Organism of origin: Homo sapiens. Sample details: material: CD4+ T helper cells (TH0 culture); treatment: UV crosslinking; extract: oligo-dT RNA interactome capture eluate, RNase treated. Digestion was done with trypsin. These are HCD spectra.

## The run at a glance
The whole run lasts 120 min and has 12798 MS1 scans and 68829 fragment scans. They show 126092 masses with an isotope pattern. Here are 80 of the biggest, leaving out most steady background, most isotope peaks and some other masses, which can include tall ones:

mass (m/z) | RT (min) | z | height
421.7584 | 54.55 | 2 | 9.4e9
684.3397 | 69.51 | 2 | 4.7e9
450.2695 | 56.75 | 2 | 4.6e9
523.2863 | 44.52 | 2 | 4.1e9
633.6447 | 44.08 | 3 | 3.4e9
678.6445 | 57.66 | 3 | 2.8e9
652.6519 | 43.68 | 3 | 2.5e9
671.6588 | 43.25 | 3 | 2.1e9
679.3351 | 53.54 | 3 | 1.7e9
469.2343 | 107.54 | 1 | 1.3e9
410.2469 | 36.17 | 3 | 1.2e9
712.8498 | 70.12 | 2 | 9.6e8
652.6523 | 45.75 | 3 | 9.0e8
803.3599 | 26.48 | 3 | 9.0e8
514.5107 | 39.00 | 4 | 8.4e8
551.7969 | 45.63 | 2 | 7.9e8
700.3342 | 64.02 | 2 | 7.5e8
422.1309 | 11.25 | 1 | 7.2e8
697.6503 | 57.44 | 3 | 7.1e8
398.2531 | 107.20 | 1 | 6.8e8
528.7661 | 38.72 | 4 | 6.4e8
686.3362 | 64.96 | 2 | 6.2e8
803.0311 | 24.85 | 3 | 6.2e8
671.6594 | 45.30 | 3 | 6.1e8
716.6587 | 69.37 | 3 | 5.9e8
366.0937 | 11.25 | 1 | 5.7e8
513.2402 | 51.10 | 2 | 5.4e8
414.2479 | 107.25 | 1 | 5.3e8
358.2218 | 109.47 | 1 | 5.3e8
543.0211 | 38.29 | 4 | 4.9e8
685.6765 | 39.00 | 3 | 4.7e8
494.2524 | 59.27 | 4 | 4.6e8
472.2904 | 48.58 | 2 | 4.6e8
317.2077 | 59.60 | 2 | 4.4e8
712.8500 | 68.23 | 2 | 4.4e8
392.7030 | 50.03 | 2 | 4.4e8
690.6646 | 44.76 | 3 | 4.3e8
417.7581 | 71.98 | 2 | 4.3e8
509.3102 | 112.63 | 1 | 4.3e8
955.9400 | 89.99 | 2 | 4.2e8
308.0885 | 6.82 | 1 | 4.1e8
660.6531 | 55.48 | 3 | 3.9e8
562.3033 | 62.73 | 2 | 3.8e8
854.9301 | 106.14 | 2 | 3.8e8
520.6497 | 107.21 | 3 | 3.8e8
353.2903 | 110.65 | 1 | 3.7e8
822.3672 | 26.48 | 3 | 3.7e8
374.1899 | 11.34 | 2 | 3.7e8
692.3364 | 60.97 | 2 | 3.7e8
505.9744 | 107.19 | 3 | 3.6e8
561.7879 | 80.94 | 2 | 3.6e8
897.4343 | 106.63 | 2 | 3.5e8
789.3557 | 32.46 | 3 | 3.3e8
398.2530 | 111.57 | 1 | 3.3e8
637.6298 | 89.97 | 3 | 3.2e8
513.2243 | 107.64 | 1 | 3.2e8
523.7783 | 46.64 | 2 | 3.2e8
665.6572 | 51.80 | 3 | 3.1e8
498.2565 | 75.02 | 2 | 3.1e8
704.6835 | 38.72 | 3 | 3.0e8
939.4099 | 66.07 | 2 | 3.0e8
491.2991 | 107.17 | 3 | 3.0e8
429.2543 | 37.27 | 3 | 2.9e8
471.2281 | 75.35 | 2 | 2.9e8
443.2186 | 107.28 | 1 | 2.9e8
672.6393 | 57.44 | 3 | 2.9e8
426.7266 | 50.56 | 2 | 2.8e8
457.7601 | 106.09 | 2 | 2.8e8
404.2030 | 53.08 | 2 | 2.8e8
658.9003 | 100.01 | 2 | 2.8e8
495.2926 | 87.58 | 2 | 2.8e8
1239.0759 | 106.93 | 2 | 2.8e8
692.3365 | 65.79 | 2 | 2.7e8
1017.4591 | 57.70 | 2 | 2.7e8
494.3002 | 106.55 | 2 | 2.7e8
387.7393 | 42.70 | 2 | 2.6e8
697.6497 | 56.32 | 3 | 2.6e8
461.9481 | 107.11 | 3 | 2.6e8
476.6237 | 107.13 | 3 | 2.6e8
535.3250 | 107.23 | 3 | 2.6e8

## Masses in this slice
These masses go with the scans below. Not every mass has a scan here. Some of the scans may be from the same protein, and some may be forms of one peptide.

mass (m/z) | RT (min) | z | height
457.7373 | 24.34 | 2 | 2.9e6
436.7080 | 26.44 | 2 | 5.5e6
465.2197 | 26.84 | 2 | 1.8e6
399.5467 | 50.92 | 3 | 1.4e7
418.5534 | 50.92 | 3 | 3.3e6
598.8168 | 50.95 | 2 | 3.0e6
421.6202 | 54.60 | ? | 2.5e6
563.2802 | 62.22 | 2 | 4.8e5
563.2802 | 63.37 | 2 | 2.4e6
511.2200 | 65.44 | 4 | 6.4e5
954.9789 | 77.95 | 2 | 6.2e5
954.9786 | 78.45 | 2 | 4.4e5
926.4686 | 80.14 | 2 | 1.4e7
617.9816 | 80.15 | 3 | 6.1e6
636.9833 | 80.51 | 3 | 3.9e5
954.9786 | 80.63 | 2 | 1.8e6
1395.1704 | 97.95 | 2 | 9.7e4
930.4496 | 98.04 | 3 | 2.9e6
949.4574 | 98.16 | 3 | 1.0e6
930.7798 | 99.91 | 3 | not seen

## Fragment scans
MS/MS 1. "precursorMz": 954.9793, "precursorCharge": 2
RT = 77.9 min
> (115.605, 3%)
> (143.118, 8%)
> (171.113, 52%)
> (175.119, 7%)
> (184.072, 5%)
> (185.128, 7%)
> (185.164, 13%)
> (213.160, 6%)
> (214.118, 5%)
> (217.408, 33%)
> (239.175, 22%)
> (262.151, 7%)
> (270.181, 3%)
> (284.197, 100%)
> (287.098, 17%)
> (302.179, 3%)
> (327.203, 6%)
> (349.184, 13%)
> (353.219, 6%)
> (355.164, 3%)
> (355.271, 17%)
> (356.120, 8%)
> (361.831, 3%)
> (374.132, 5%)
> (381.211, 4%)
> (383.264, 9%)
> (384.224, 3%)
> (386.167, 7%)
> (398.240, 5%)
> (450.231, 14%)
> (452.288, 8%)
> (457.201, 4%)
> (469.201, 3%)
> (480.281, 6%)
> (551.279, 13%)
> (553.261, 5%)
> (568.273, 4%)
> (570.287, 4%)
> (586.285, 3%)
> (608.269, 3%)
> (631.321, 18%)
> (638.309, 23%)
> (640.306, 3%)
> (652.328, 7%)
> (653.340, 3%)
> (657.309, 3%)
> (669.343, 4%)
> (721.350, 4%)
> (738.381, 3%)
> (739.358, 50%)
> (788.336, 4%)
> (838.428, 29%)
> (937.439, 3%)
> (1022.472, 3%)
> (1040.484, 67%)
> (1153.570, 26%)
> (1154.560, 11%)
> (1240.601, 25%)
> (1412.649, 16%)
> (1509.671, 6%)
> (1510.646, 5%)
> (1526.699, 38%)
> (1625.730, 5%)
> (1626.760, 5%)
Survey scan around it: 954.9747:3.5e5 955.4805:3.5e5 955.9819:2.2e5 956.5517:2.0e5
Assignment: VALVND[+57.0215]SLSDVTSTTSSR
Reliability: 90%
Lower-ranked matches: none close
Peak labels:
b3	284.20
y10	1040.48
b2	171.11
y7	739.36
y14	1526.70
y8	838.43
y11	1153.57
y12	1240.60
y6	638.31
internal-ND[+57.0215]	287.10
a4	355.27
y13	1412.65
y4	450.23
y5	551.28
y3	349.18
internal-LV-28	185.16
b4	383.26
a2	143.12
internal-ND[+57.0215]S-18	356.12
internal-AL	185.13
y2	262.15
b6-17	652.33
y1	175.12
internal-VND[+57.0215]	386.17
y14-17	1509.67
internal-LV	213.16
b5-17	480.28
internal-LVN	327.20
internal-ALVN	398.24
internal-ND[+57.0215]S	374.13
internal-VN	214.12
y7-18	721.35
y10-18	1022.47
b7-18	738.38

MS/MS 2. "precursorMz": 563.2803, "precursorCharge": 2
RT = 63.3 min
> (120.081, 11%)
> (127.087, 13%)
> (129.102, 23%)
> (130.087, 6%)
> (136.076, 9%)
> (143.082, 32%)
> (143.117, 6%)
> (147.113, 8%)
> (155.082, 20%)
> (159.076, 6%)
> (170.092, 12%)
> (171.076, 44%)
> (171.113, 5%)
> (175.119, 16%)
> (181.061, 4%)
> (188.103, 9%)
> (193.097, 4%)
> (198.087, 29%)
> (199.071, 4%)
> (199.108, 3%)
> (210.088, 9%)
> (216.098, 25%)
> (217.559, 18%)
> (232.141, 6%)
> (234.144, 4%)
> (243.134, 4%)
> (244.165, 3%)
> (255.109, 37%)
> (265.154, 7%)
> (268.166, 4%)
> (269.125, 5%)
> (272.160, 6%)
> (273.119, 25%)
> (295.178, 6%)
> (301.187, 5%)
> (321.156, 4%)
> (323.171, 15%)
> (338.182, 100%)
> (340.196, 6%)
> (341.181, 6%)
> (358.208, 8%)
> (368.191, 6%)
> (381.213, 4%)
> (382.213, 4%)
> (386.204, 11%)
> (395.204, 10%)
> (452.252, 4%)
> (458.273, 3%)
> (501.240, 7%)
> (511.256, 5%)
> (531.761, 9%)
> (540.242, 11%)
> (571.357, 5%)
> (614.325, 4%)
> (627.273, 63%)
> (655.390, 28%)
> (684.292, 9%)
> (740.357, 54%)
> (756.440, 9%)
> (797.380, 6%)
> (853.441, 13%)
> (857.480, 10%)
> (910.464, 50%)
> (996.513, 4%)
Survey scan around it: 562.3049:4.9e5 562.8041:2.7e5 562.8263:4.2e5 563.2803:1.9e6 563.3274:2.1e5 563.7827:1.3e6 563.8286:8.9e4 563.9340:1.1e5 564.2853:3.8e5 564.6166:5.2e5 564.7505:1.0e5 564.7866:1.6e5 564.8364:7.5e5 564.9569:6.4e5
Assignment: [+57.0215]-GTGLLSSDYR
Reliability: 65%
Lower-ranked matches: none close
Peak labels:
y2	338.18
y5	627.27
y6	740.36
y8	910.46
b3-18	255.11
b2-18	198.09
b3	273.12
b2	216.10
y1	175.12
y7	853.44
y4	540.24
b4	386.20
a2	188.10
immonium Y	136.08
a4	358.21
internal-GL-28	143.12
b4-18	368.19
internal-TGL	272.16
internal-TG	159.08
internal-GL	171.11
y2-17	321.16

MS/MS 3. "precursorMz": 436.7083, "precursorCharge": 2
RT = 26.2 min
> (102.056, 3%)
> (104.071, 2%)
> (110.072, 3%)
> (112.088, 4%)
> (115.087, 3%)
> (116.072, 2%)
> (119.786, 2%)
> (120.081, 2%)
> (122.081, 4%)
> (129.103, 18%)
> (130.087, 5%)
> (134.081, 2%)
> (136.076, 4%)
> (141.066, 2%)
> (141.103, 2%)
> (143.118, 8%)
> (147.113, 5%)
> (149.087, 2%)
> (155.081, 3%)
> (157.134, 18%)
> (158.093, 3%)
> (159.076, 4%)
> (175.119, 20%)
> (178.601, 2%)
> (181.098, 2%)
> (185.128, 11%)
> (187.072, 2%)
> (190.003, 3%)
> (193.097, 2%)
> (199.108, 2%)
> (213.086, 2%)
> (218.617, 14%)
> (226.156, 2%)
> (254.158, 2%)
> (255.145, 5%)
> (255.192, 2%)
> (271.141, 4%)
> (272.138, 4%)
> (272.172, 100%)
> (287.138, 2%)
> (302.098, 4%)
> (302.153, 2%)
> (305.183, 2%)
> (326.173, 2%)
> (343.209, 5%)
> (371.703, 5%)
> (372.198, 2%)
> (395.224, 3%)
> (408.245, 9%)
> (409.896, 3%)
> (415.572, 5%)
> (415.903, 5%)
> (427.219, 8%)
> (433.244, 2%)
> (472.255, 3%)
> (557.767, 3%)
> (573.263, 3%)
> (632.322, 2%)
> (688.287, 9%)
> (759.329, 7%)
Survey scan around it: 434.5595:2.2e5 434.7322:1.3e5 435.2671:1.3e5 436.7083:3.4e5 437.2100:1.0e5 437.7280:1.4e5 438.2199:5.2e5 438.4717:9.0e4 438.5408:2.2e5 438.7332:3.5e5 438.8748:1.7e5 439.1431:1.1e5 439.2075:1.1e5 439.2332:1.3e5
Assignment: IADDADPR
Reliability: 95%
Lower-ranked matches: none close
Peak labels:
y2	272.17
y1	175.12
a2	157.13
b2	185.13
y6	688.29
y7	759.33
y2-17	255.15
internal-AD-28	159.08
immonium R-17	112.09
internal-ADD	302.10
y5	573.26
y1-17	158.09
internal-DP	213.09
internal-AD	187.07
y5(2+)	287.14

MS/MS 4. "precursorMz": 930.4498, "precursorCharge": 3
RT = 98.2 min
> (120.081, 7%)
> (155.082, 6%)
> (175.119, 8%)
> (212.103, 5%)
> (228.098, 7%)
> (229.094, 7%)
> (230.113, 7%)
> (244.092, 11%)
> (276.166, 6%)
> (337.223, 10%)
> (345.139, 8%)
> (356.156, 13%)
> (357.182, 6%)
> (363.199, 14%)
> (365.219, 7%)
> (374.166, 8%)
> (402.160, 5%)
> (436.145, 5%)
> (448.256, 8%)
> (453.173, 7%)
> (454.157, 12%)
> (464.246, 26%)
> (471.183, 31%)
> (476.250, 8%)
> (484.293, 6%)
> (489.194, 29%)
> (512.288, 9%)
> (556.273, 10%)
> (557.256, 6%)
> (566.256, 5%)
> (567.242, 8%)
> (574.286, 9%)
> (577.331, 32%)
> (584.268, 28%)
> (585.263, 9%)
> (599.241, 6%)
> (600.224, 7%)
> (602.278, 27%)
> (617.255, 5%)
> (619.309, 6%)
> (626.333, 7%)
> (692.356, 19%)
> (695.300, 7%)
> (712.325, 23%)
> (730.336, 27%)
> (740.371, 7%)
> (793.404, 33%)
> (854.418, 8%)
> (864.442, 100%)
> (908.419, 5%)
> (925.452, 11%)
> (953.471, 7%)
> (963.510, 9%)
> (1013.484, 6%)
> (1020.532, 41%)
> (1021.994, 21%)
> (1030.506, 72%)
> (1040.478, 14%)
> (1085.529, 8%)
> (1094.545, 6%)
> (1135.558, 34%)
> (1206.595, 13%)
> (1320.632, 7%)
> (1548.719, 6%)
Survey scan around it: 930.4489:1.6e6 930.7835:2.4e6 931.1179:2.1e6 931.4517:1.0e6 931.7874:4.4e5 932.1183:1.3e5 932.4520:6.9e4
Assignment: SGTQDIQPGPLFNNNADGVATDITSTR
Reliability: 99%
Lower-ranked matches: none close
Peak labels:
y8	864.44
y20(2+)	1030.51
y10	1020.53
y11	1135.56
y7	793.40
y5	577.33
b5-18	471.18
b5	489.19
b6-18	584.27
b6	602.28
b7	730.34
y4	464.25
b7-18	712.33
y20-17(2+)	1021.99
y6	692.36
y3	363.20
y12	1206.60
b4-18	356.16
internal-QD	244.09
internal-PGPLF	512.29
y9	963.51
a6	574.29
y1	175.12
b4	374.17
y21-18(2+)	1085.53
internal-TQD	345.14
internal-TQ	230.11
internal-PGPL	365.22
b3-18	228.10
internal-PGPLFN	626.33
y18(2+)	953.47
y13	1320.63
immonium F	120.08
internal-NN	229.09
y15	1548.72
b11	1094.55
internal-PG	155.08
y2	276.17
internal-GTQD	402.16
internal-TQ-18	212.10

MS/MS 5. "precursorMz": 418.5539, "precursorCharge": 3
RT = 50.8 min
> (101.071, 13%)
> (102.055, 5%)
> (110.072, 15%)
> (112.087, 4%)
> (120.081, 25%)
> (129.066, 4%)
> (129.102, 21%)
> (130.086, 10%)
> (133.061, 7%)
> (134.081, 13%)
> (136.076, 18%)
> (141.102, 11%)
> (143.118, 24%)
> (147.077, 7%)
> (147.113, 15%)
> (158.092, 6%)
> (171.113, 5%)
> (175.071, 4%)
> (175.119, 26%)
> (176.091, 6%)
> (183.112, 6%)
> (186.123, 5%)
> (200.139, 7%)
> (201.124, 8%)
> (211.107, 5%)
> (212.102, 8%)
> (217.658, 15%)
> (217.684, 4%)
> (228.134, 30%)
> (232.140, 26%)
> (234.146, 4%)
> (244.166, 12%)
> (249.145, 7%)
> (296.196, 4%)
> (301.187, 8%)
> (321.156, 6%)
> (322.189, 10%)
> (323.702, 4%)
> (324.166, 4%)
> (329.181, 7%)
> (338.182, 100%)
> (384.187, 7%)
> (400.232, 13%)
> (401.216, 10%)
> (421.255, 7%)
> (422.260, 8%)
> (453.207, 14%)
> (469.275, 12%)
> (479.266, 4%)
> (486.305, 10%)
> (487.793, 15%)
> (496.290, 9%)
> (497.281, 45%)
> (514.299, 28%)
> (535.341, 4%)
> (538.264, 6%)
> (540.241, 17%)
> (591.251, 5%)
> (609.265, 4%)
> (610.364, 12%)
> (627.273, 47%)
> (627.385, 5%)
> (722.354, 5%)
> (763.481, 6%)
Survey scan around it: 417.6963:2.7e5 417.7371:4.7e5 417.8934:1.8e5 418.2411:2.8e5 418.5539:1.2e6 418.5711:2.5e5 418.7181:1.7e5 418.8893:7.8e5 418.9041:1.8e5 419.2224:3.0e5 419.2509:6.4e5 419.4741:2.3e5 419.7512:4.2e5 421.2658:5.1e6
Assignment: [+57.0215]-KGTGLLSSDYR
Reliability: 35%
Lower-ranked matches: none close
Peak labels:
y2	338.18
y5	627.27
b5	514.30
y1	175.12
internal-GL-28	143.12
immonium Y	136.08
y4	540.24
y3	453.21
a5	486.31
b4	401.22
b5-18	496.29
internal-LS	201.12
internal-GTGL	329.18
b4-17	384.19
internal-SS-28	147.08
y2-17	321.16
internal-LS-18	183.11
y1-17	158.09
y6-18	722.35
internal-GL	171.11
b1	186.12
b6	627.39
immonium R-17	112.09
internal-SS	175.07
y5-18	609.27

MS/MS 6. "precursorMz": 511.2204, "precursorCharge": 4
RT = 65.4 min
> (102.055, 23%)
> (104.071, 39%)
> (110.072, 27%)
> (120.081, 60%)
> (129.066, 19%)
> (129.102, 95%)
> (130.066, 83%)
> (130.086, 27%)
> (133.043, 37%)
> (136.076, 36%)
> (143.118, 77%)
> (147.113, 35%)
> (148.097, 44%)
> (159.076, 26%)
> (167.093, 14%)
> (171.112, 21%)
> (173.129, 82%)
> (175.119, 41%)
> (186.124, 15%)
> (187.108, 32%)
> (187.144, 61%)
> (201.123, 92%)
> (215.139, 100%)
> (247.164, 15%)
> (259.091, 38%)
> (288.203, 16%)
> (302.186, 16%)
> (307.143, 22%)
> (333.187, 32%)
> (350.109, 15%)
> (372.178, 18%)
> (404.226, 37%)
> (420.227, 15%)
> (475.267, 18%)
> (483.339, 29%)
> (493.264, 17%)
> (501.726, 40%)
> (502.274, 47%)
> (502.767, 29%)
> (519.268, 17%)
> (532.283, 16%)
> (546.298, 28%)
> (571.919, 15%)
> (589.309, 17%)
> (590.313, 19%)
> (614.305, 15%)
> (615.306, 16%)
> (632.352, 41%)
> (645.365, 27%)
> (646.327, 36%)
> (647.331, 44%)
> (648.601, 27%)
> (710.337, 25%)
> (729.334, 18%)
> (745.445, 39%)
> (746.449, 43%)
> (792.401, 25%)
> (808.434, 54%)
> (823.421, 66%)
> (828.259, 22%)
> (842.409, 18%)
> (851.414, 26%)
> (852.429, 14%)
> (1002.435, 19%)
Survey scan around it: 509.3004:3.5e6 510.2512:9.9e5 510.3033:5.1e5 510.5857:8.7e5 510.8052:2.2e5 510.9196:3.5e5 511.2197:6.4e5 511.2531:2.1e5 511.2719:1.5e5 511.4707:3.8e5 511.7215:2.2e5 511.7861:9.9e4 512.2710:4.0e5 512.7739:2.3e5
Assignment: VDDHDSEEIC[+57.0215]LDH[+57.0215]LC[+57.0215]K
Reliability: 40%
Lower-ranked matches: none close
Peak labels:
y1-18	129.10
y7(2+)	501.73
immonium C(cam)	133.04
y1	147.11
a2	187.11
immonium H	110.07
y1-17	130.09
immonium E	102.06
y2	307.14
y7	1002.44
y5	729.33
y6	842.41
y3	420.23
y4	614.31

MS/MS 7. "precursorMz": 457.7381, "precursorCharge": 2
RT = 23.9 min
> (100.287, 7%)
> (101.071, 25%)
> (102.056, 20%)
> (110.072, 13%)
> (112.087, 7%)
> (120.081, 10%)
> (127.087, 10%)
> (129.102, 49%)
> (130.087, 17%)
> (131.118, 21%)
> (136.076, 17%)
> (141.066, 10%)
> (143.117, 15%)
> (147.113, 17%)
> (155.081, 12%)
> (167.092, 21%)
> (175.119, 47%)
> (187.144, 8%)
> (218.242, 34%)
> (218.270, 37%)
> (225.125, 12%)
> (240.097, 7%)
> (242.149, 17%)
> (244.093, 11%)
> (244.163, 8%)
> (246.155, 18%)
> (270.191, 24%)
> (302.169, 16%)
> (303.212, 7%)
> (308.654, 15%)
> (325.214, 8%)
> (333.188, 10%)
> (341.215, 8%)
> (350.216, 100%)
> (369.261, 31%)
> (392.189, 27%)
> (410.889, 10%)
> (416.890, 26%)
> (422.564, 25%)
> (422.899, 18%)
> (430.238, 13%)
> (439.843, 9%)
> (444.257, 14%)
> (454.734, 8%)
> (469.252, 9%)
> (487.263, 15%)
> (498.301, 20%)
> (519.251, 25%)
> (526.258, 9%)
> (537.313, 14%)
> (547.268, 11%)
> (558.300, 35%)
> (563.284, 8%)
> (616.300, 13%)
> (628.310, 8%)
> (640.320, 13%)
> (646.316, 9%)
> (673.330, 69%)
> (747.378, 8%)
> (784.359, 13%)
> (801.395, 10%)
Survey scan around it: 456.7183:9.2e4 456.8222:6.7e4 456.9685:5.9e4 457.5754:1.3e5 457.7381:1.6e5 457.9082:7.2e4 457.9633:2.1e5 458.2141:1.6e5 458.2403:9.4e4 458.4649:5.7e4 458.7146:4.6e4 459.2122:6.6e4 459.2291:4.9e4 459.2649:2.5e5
Assignment: IQDAGPASR
Reliability: 99%
Lower-ranked matches: none close
Peak labels:
y7	673.33
y1	175.12
y6	558.30
y8-18(2+)	392.19
immonium Q	101.07
b2	242.15
y5	487.26
y4	430.24
y8-17	784.36
b2-17	225.13
internal-DAG	244.09
y8	801.40
y3	333.19
y5-18	469.25
immonium R-17	112.09

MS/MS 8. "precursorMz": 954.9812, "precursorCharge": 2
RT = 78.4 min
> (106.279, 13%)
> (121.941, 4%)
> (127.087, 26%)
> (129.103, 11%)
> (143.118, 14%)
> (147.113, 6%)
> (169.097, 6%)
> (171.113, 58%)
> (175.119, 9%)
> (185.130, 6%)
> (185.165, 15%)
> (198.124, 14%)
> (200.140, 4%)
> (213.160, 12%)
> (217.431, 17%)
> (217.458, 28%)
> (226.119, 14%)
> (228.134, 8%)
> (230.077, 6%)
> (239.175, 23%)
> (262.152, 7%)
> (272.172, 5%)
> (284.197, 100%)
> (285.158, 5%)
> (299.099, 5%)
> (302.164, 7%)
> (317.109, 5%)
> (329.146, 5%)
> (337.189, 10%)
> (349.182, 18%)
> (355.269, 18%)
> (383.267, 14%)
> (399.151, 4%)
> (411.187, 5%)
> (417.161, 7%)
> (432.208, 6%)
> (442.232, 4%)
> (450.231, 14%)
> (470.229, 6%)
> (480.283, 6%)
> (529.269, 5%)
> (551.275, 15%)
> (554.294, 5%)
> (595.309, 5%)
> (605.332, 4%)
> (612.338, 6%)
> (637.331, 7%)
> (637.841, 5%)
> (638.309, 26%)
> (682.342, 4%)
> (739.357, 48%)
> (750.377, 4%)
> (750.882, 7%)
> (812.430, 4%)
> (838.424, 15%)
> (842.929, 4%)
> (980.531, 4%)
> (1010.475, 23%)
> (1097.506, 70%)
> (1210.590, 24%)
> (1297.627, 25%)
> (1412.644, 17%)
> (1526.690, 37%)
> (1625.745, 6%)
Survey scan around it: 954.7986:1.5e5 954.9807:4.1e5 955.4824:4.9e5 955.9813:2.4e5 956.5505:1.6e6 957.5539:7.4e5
Same precursor as scan 1. A modification may sit on another residue here, which would move the fragments between the two sites. Recurring here: that scan's y3, y4, y5, y6, y7, y8, y13 and y14.
Assignment: VALVNDSLSD[+57.0215]VTSTTSSR
Reliability: 90%
Lower-ranked matches: none close
Peak labels:
b3	284.20
y10	1097.51
b2	171.11
y7	739.36
y14	1526.69
y6	638.31
y12	1297.63
y11	1210.59
y9	1010.48
a4	355.27
y3	349.18
y13	1412.64
y5	551.28
y8	838.42
internal-LV-28	185.17
b4	383.27
a2	143.12
y4	450.23
internal-LV	213.16
y1	175.12
y2	262.15
internal-AL	185.13
y15	1625.75
b5-17	480.28
internal-ND	230.08
b6	612.34
internal-NDS	317.11
internal-VND	329.15
internal-NDS-18	299.10
b6-17	595.31
internal-LVND	442.23
b7-17	682.34

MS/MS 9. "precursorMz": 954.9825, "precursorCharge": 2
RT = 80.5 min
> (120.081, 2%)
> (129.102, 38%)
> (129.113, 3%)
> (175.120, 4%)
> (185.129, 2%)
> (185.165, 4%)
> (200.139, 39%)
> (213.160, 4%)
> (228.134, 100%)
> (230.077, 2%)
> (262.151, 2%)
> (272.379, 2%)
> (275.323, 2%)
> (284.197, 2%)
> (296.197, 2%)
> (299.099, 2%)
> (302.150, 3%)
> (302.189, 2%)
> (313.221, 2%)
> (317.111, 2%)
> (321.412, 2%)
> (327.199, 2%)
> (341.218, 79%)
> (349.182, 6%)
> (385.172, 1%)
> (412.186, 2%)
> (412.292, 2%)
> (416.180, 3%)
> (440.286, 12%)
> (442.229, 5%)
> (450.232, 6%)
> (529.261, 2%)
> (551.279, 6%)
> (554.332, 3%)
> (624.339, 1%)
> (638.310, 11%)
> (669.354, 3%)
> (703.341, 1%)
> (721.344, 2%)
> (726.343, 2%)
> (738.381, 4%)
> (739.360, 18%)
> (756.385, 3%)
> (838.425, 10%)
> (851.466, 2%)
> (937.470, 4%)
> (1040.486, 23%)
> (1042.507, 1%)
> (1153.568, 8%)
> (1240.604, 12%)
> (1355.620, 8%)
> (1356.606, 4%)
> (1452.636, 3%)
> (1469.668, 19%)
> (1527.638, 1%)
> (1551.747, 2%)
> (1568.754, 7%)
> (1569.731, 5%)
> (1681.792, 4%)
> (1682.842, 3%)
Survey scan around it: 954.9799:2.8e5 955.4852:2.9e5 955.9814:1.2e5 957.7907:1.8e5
The same precursor as scan 8, but 2 min later. A modification may sit on another residue here, which would move the fragments between the two sites. Recurring here: that scan's y1, y2, y3, y4, y5, y6, y7 and y8.
Assignment: [+57.0215]-VALVNDSLSDVTSTTSSR
Reliability: 75%
Lower-ranked matches: none close
Peak labels:
b2	228.13
b3	341.22
a2	200.14
a1	129.10
y10	1040.49
y14	1469.67
y7	739.36
y12	1240.60
b4	440.29
y6	638.31
y8	838.43
y13	1355.62
y11	1153.57
y15	1568.75
y3	349.18
y4	450.23
y5	551.28
internal-LVND	442.23
b7-18	738.38
internal-LV-28	185.17
internal-LV	213.16
y1	175.12
b6	669.35
b7	756.39
internal-VNDS	416.18
b5	554.33
y14-17	1452.64
immonium R	129.11
b8-18	851.47
internal-NDS-18	299.10
internal-ALV	284.20
a3	313.22
y7-18	721.34
internal-ND	230.08
a4	412.29
y2	262.15
internal-AL	185.13
y14-18(2+)	726.34
internal-NDS	317.11

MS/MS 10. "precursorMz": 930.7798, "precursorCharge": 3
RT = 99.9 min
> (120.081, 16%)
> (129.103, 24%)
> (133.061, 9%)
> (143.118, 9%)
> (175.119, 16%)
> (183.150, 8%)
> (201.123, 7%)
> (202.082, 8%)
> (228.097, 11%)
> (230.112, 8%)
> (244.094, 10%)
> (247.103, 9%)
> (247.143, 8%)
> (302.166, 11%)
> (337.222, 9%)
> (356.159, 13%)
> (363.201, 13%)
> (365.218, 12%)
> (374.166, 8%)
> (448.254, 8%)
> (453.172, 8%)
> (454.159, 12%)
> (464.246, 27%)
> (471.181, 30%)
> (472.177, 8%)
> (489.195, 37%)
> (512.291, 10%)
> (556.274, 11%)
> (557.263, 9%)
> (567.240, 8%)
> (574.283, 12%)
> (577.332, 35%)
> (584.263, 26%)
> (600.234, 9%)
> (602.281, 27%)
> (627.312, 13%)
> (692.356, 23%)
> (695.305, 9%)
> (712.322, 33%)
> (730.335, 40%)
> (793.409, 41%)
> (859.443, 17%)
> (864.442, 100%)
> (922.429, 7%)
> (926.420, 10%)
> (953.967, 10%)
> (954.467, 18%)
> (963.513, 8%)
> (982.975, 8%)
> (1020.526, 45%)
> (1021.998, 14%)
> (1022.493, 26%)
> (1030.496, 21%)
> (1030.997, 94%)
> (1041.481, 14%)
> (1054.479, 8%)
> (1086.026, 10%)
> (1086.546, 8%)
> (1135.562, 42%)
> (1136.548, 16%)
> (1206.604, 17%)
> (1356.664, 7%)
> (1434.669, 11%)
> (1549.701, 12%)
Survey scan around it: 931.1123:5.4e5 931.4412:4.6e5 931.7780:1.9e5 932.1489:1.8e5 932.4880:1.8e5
Relative to scan 4, the neutral mass is about 0.99 Da heavier. The peaks in common include scan 4's y5, y6, y7, y8, y9, y10, y11 and y12. Moved by the same mass, divided by the ion's charge: that scan's y15 to 1549.70, y18(2+) to 953.97, y20(2+) to 1031.00.
Assignment: SGTQDIQPGPLFN[+0.9840]NNADGVATDITSTR
Reliability: 75%
Lower-ranked matches: SGTQDIQPGPLFNN[+0.9840]NADGVATDITSTR (15%); SGTQDIQPGPLFNNN[+0.9840]ADGVATDITSTR (10%)
These differ only in where the modification sits.
Peak labels for the first candidate:
y8	864.44
y20(2+)	1031.00
y10	1020.53
y11	1135.56
y7	793.41
b7	730.34
b5	489.20
y5	577.33
b7-18	712.32
b5-18	471.18
b6	602.28
y4	464.25
b6-18	584.26
y20-17(2+)	1022.49
y6	692.36
y18(2+)+i	954.47
y12	1206.60
immonium F	120.08
y1	175.12
y20-18(2+)	1022.00
y3	363.20
b4-18	356.16
internal-PGPLFN[+0.9840]	627.31
internal-PGPL	365.22
a6	574.28
y15	1549.70
y14	1434.67
b3-18	228.10
internal-PGPLF	512.29
y21-18(2+)	1086.03
y18(2+)	953.97
internal-QD	244.09
y9	963.51
internal-TQ	230.11
b4	374.17
b13	1356.66

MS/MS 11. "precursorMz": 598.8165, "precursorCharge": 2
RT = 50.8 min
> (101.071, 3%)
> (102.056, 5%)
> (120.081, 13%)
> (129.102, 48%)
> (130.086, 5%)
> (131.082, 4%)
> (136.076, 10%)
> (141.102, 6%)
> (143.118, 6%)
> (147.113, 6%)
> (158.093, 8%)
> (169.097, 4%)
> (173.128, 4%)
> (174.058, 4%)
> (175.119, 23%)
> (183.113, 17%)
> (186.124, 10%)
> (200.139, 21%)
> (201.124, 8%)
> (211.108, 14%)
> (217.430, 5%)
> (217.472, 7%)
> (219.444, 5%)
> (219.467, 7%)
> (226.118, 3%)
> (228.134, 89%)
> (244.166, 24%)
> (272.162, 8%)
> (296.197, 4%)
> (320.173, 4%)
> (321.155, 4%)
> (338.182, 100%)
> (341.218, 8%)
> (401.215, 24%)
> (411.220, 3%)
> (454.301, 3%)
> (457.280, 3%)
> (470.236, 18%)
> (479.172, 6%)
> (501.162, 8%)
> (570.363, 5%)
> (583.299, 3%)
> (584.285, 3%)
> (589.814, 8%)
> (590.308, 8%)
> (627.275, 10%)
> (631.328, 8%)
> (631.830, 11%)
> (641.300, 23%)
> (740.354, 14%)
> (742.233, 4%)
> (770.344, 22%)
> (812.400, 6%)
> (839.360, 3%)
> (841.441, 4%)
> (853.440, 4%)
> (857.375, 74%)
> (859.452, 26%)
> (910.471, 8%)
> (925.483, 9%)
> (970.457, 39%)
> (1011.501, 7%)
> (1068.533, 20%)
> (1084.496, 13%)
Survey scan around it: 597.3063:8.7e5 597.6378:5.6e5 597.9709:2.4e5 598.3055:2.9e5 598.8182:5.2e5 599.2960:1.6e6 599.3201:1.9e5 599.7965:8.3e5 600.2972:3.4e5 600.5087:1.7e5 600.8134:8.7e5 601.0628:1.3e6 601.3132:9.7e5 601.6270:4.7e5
Assignment: KGTGLLSSDYR
Reliability: 99%
Lower-ranked matches: none close
Peak labels:
y2	338.18
b9	859.45
y1	175.12
y10	1068.53
y6	740.35
immonium Y	136.08
y5	627.28
b2	186.12
precursor-18(2+)	589.81
y8	910.47
precursor-17(2+)	590.31
y1-17	158.09
internal-TGL	272.16
y9	1011.50
b6	570.36
b2-17	169.10
y2-17	321.16
b9-18	841.44
y7	853.44
y2-18	320.17
b5	457.28

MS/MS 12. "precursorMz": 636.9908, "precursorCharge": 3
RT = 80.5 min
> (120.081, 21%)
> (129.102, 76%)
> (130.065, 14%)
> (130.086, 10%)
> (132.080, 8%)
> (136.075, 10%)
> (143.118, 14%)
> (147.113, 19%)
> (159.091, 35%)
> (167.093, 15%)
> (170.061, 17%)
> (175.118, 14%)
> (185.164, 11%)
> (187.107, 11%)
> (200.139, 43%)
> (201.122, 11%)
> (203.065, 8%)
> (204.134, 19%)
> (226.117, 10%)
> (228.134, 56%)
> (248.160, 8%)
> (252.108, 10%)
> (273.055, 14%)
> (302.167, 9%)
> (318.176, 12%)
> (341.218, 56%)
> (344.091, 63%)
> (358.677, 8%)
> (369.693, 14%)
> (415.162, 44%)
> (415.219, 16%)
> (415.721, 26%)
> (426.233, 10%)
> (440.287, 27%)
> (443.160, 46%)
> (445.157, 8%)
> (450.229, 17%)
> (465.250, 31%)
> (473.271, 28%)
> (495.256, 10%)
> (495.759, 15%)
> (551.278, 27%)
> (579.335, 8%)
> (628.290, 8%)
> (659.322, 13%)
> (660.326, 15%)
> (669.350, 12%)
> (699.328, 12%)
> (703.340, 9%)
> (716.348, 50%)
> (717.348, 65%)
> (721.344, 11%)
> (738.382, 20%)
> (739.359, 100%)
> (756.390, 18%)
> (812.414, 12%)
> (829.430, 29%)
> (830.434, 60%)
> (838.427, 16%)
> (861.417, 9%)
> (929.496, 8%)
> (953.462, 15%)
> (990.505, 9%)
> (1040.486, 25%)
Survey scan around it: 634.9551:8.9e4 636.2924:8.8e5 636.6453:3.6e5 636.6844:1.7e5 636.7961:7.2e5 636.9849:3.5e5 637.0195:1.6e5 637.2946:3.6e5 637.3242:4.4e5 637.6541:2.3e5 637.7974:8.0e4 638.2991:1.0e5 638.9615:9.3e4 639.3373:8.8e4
The same neutral mass as scan 8, in a different charge state, but 2 min later. A modification may sit on another residue here, which would move the fragments between the two sites. The peaks in common include that scan's y1, y4, y5, y7 and y8.
Assignment: [+57.0215]-VALVNDSLSDVTSTTSSR
Reliability: 75%
Lower-ranked matches: none close
Peak labels:
y7	739.36
a1	129.10
b2	228.13
b3	341.22
a2	200.14
y5	551.28
b4	440.29
y10	1040.49
b7-18	738.38
b7	756.39
y4	450.23
y8	838.43
internal-LSDV	415.22
y9	953.46
y1	175.12
y7-18	721.34

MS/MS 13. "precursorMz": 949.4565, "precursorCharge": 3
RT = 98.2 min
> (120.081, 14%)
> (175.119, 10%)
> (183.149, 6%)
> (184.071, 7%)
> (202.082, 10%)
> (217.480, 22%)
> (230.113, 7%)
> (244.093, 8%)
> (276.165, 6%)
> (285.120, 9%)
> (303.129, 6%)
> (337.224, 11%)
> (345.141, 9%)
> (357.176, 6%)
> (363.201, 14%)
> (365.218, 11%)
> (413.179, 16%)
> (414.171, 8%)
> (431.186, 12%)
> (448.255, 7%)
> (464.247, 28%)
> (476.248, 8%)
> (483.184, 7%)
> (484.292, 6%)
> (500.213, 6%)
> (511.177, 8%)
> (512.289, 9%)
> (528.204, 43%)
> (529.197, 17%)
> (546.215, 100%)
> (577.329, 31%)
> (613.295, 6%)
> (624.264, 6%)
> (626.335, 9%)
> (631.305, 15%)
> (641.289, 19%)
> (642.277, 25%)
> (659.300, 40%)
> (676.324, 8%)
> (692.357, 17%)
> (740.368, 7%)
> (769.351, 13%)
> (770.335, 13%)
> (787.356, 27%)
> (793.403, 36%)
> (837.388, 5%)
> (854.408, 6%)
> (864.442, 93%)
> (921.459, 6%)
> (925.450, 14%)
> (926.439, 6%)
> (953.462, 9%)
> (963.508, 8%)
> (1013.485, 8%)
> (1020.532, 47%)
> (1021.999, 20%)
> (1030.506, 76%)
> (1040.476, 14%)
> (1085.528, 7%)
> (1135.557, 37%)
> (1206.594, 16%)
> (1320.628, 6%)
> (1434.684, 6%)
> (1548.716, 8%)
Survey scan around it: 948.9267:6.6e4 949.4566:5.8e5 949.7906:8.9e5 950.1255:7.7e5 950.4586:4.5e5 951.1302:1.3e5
Compared with scan 4, this peptide measures about 57.02 Da heavier. Recurring here: that scan's y9, y10, y11, y12, y13, y15, y18(2+) and y20(2+). Moved by the same mass: scan 4's b4 to 431.19, b5 to 546.22, b6 to 659.30, b7 to 787.36.
Assignment: [+57.0215]-SGTQDIQPGPLFNNNADGVATDITSTR
Reliability: 75%
Lower-ranked matches: none close
Peak labels:
b5	546.22
y8	864.44
y20(2+)	1030.51
y10	1020.53
b5-18	528.20
b6	659.30
y11	1135.56
y7	793.40
y5	577.33
y4	464.25
b7	787.36
b6-17	642.28
y20-17(2+)	1022.00
b6-18	641.29
y6	692.36
y12	1206.59
b4-18	413.18
a6	631.31
immonium F	120.08
y3	363.20
b7-18	769.35
b7-17	770.34
b4	431.19
internal-PGPL	365.22
b2	202.08
y1	175.12
y18(2+)	953.46
b3-18	285.12
internal-PGPLF	512.29
internal-TQD	345.14
y15	1548.72
y9	963.51
internal-NNNA	414.17
internal-QD	244.09
internal-TQ	230.11
y21-18(2+)	1085.53
b2-18	184.07
y13	1320.63
y2	276.17
internal-QDI	357.18
y14	1434.68
b3	303.13

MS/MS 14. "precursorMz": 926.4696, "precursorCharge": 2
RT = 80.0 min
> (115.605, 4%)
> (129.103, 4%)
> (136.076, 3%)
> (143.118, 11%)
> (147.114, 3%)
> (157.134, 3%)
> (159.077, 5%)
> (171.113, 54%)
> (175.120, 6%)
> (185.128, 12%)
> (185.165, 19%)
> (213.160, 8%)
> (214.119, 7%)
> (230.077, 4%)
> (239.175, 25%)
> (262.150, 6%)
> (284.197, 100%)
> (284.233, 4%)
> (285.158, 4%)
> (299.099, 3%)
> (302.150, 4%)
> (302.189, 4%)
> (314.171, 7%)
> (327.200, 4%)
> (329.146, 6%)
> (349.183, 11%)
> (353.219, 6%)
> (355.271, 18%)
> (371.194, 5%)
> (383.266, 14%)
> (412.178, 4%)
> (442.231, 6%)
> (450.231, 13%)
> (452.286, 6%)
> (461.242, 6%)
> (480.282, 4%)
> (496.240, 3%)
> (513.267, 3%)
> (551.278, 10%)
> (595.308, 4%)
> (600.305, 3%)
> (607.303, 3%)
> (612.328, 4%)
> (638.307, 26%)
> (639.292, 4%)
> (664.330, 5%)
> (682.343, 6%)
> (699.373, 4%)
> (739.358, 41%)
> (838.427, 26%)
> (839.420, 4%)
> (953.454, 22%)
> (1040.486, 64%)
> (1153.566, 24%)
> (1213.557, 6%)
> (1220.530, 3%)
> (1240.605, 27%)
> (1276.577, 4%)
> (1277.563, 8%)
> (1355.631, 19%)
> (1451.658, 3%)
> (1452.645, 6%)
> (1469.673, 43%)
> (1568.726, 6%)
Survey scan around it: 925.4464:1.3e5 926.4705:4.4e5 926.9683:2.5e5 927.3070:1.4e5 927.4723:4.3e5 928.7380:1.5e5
Against scan 1, the neutral mass is about 57.02 Da lighter. The peaks in common include scan 1's y4, y5, y6, y7, y8, y10, y11 and y12. Shifted by that mass: that scan's y13 to 1355.63, y14 to 1469.67.
Assignment: VALVNDSLSDVTSTTSSR
Reliability: 99%
Lower-ranked matches: none close
Peak labels:
b3	284.20
y10	1040.49
b2	171.11
y14	1469.67
y7	739.36
y12	1240.61
y6	638.31
y8	838.43
y11	1153.57
y9	953.45
y13	1355.63
internal-LV-28	185.17
a4	355.27
b4	383.27
y4	450.23
internal-AL	185.13
a2	143.12
y3	349.18
y5	551.28
internal-LV	213.16
internal-VN	214.12
internal-LVND	442.23
internal-VND	329.15
y14-17	1452.65
b7-17	682.34
y1	175.12
y15	1568.73
y2	262.15
internal-ND	230.08
internal-LVN	327.20
b6-17	595.31
b7	699.37
b5-17	480.28
y14-18	1451.66
internal-AL-28	157.13

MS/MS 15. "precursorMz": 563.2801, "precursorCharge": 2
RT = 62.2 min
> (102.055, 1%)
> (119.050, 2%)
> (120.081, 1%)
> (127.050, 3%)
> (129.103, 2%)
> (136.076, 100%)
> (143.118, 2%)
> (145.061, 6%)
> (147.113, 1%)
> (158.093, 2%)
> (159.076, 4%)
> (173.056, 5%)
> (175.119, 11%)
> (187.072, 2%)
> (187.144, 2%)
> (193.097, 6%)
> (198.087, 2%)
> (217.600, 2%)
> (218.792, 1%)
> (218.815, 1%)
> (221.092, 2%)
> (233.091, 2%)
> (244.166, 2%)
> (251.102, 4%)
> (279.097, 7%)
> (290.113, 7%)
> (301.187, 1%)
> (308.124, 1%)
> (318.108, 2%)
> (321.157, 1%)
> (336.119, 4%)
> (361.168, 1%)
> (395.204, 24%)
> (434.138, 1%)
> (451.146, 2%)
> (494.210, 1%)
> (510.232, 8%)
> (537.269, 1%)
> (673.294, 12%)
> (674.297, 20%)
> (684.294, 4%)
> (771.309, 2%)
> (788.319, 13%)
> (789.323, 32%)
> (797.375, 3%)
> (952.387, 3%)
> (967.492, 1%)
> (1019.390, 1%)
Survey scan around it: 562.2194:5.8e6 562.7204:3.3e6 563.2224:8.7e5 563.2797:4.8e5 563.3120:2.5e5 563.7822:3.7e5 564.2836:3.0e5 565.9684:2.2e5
Assignment: GTGLLSSD[+57.0215]YR
Reliability: 50%
Lower-ranked matches: none close
Peak labels:
immonium Y	136.08
y1	175.12
y3	510.23
b2	159.08
y5	684.29
internal-D[+57.0215]Y	336.12
y6	797.38
y1-17	158.09
b3-18	198.09
internal-D[+57.0215]Y-28	308.12
y2-17	321.16
y8	967.49

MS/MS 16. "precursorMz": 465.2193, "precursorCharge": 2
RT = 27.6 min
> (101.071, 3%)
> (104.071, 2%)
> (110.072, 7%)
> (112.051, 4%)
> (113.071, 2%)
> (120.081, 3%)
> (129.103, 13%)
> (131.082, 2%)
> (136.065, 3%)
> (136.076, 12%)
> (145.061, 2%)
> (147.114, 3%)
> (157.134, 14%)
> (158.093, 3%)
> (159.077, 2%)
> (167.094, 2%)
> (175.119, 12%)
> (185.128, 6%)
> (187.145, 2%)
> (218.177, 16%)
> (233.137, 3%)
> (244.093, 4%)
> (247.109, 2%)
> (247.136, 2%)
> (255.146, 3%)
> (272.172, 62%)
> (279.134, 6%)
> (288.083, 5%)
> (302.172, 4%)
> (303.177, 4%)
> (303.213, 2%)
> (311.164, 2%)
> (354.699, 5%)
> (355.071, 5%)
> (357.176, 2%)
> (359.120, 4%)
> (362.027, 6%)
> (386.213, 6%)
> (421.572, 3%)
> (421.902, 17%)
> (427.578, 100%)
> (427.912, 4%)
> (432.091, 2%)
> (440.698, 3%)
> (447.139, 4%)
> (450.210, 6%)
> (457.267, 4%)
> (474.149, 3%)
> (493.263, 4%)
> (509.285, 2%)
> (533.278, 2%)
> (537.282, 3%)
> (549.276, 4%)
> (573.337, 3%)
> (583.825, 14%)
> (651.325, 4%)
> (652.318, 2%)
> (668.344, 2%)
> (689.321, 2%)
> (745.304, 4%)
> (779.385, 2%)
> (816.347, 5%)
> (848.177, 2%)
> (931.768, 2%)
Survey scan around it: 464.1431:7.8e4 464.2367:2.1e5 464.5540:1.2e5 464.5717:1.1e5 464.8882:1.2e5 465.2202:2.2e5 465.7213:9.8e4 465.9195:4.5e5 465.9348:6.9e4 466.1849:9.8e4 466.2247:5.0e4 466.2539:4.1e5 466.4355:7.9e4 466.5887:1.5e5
Against scan 3, this peptide measures about 57.02 Da heavier. Recurring here: scan 3's b2, y1 and y2. Moved by the same mass: scan 3's y6 to 745.30, y7 to 816.35.
Assignment: IAD[+57.0215]DADPR
Reliability: 50%
Lower-ranked matches: IADD[+57.0215]ADPR (5%); IADDAD[+57.0215]PR (5%)
These differ only in where the modification sits.
Peak labels for the first candidate:
y2	272.17
a2	157.13
y1	175.12
b2	185.13
y7	816.35
y6	745.30
internal-AD[+57.0215]D	359.12
y2-17	255.15
y1-17	158.09
internal-D[+57.0215]DAD	474.15
b3	357.18

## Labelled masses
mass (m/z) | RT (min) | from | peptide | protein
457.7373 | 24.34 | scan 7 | IQDAGPASR | ZC3HAV1
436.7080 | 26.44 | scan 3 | IADDADPR | ZC3HAV1
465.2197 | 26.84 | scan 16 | IAD[+57.0215]DADPR (uncertain) | ZC3HAV1, if the peptide is right
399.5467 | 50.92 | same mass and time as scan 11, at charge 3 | KGTGLLSSDYR | ZC3HAV1
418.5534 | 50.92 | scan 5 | [+57.0215]-KGTGLLSSDYR (only a guess) | ZC3HAV1, if the peptide is right
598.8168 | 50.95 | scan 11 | KGTGLLSSDYR | ZC3HAV1
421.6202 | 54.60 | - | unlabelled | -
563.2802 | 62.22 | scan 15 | GTGLLSSD[+57.0215]YR (only a guess) | ZC3HAV1, if the peptide is right
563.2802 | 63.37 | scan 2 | [+57.0215]-GTGLLSSDYR (uncertain) | ZC3HAV1, if the peptide is right
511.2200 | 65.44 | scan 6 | VDDHDSEEIC[+57.0215]LDH[+57.0215]LC[+57.0215]K (only a guess) | ZC3HAV1, if the peptide is right
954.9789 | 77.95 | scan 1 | VALVND[+57.0215]SLSDVTSTTSSR | ZC3HAV1
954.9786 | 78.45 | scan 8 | VALVNDSLSD[+57.0215]VTSTTSSR | ZC3HAV1
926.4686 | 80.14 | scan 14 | VALVNDSLSDVTSTTSSR | ZC3HAV1
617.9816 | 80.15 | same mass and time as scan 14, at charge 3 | VALVNDSLSDVTSTTSSR | ZC3HAV1
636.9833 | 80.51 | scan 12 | [+57.0215]-VALVNDSLSDVTSTTSSR (uncertain) | ZC3HAV1, if the peptide is right
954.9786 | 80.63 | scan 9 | [+57.0215]-VALVNDSLSDVTSTTSSR (uncertain) | ZC3HAV1, if the peptide is right
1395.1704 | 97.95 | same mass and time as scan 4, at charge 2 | SGTQDIQPGPLFNNNADGVATDITSTR | ZC3HAV1
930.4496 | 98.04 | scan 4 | SGTQDIQPGPLFNNNADGVATDITSTR | ZC3HAV1
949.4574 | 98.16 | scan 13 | [+57.0215]-SGTQDIQPGPLFNNNADGVATDITSTR (uncertain) | ZC3HAV1, if the peptide is right
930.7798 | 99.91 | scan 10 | SGTQDIQPGPLFN[+0.9840]NNADGVATDITSTR (site uncertain) | ZC3HAV1

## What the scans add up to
- Scans 1, 3, 4, 7, 8, 10, 11 and 14: 5 peptides of Zinc finger CCCH-type antiviral protein 1 (ZC3HAV1, Q7Z2W4). These scans cover residues 401-411, 417-443, 462-470 and 478-503 of its 902 residues. Scans 2, 5, 6, 9, 12, 13, 15 and 16 may belong here too.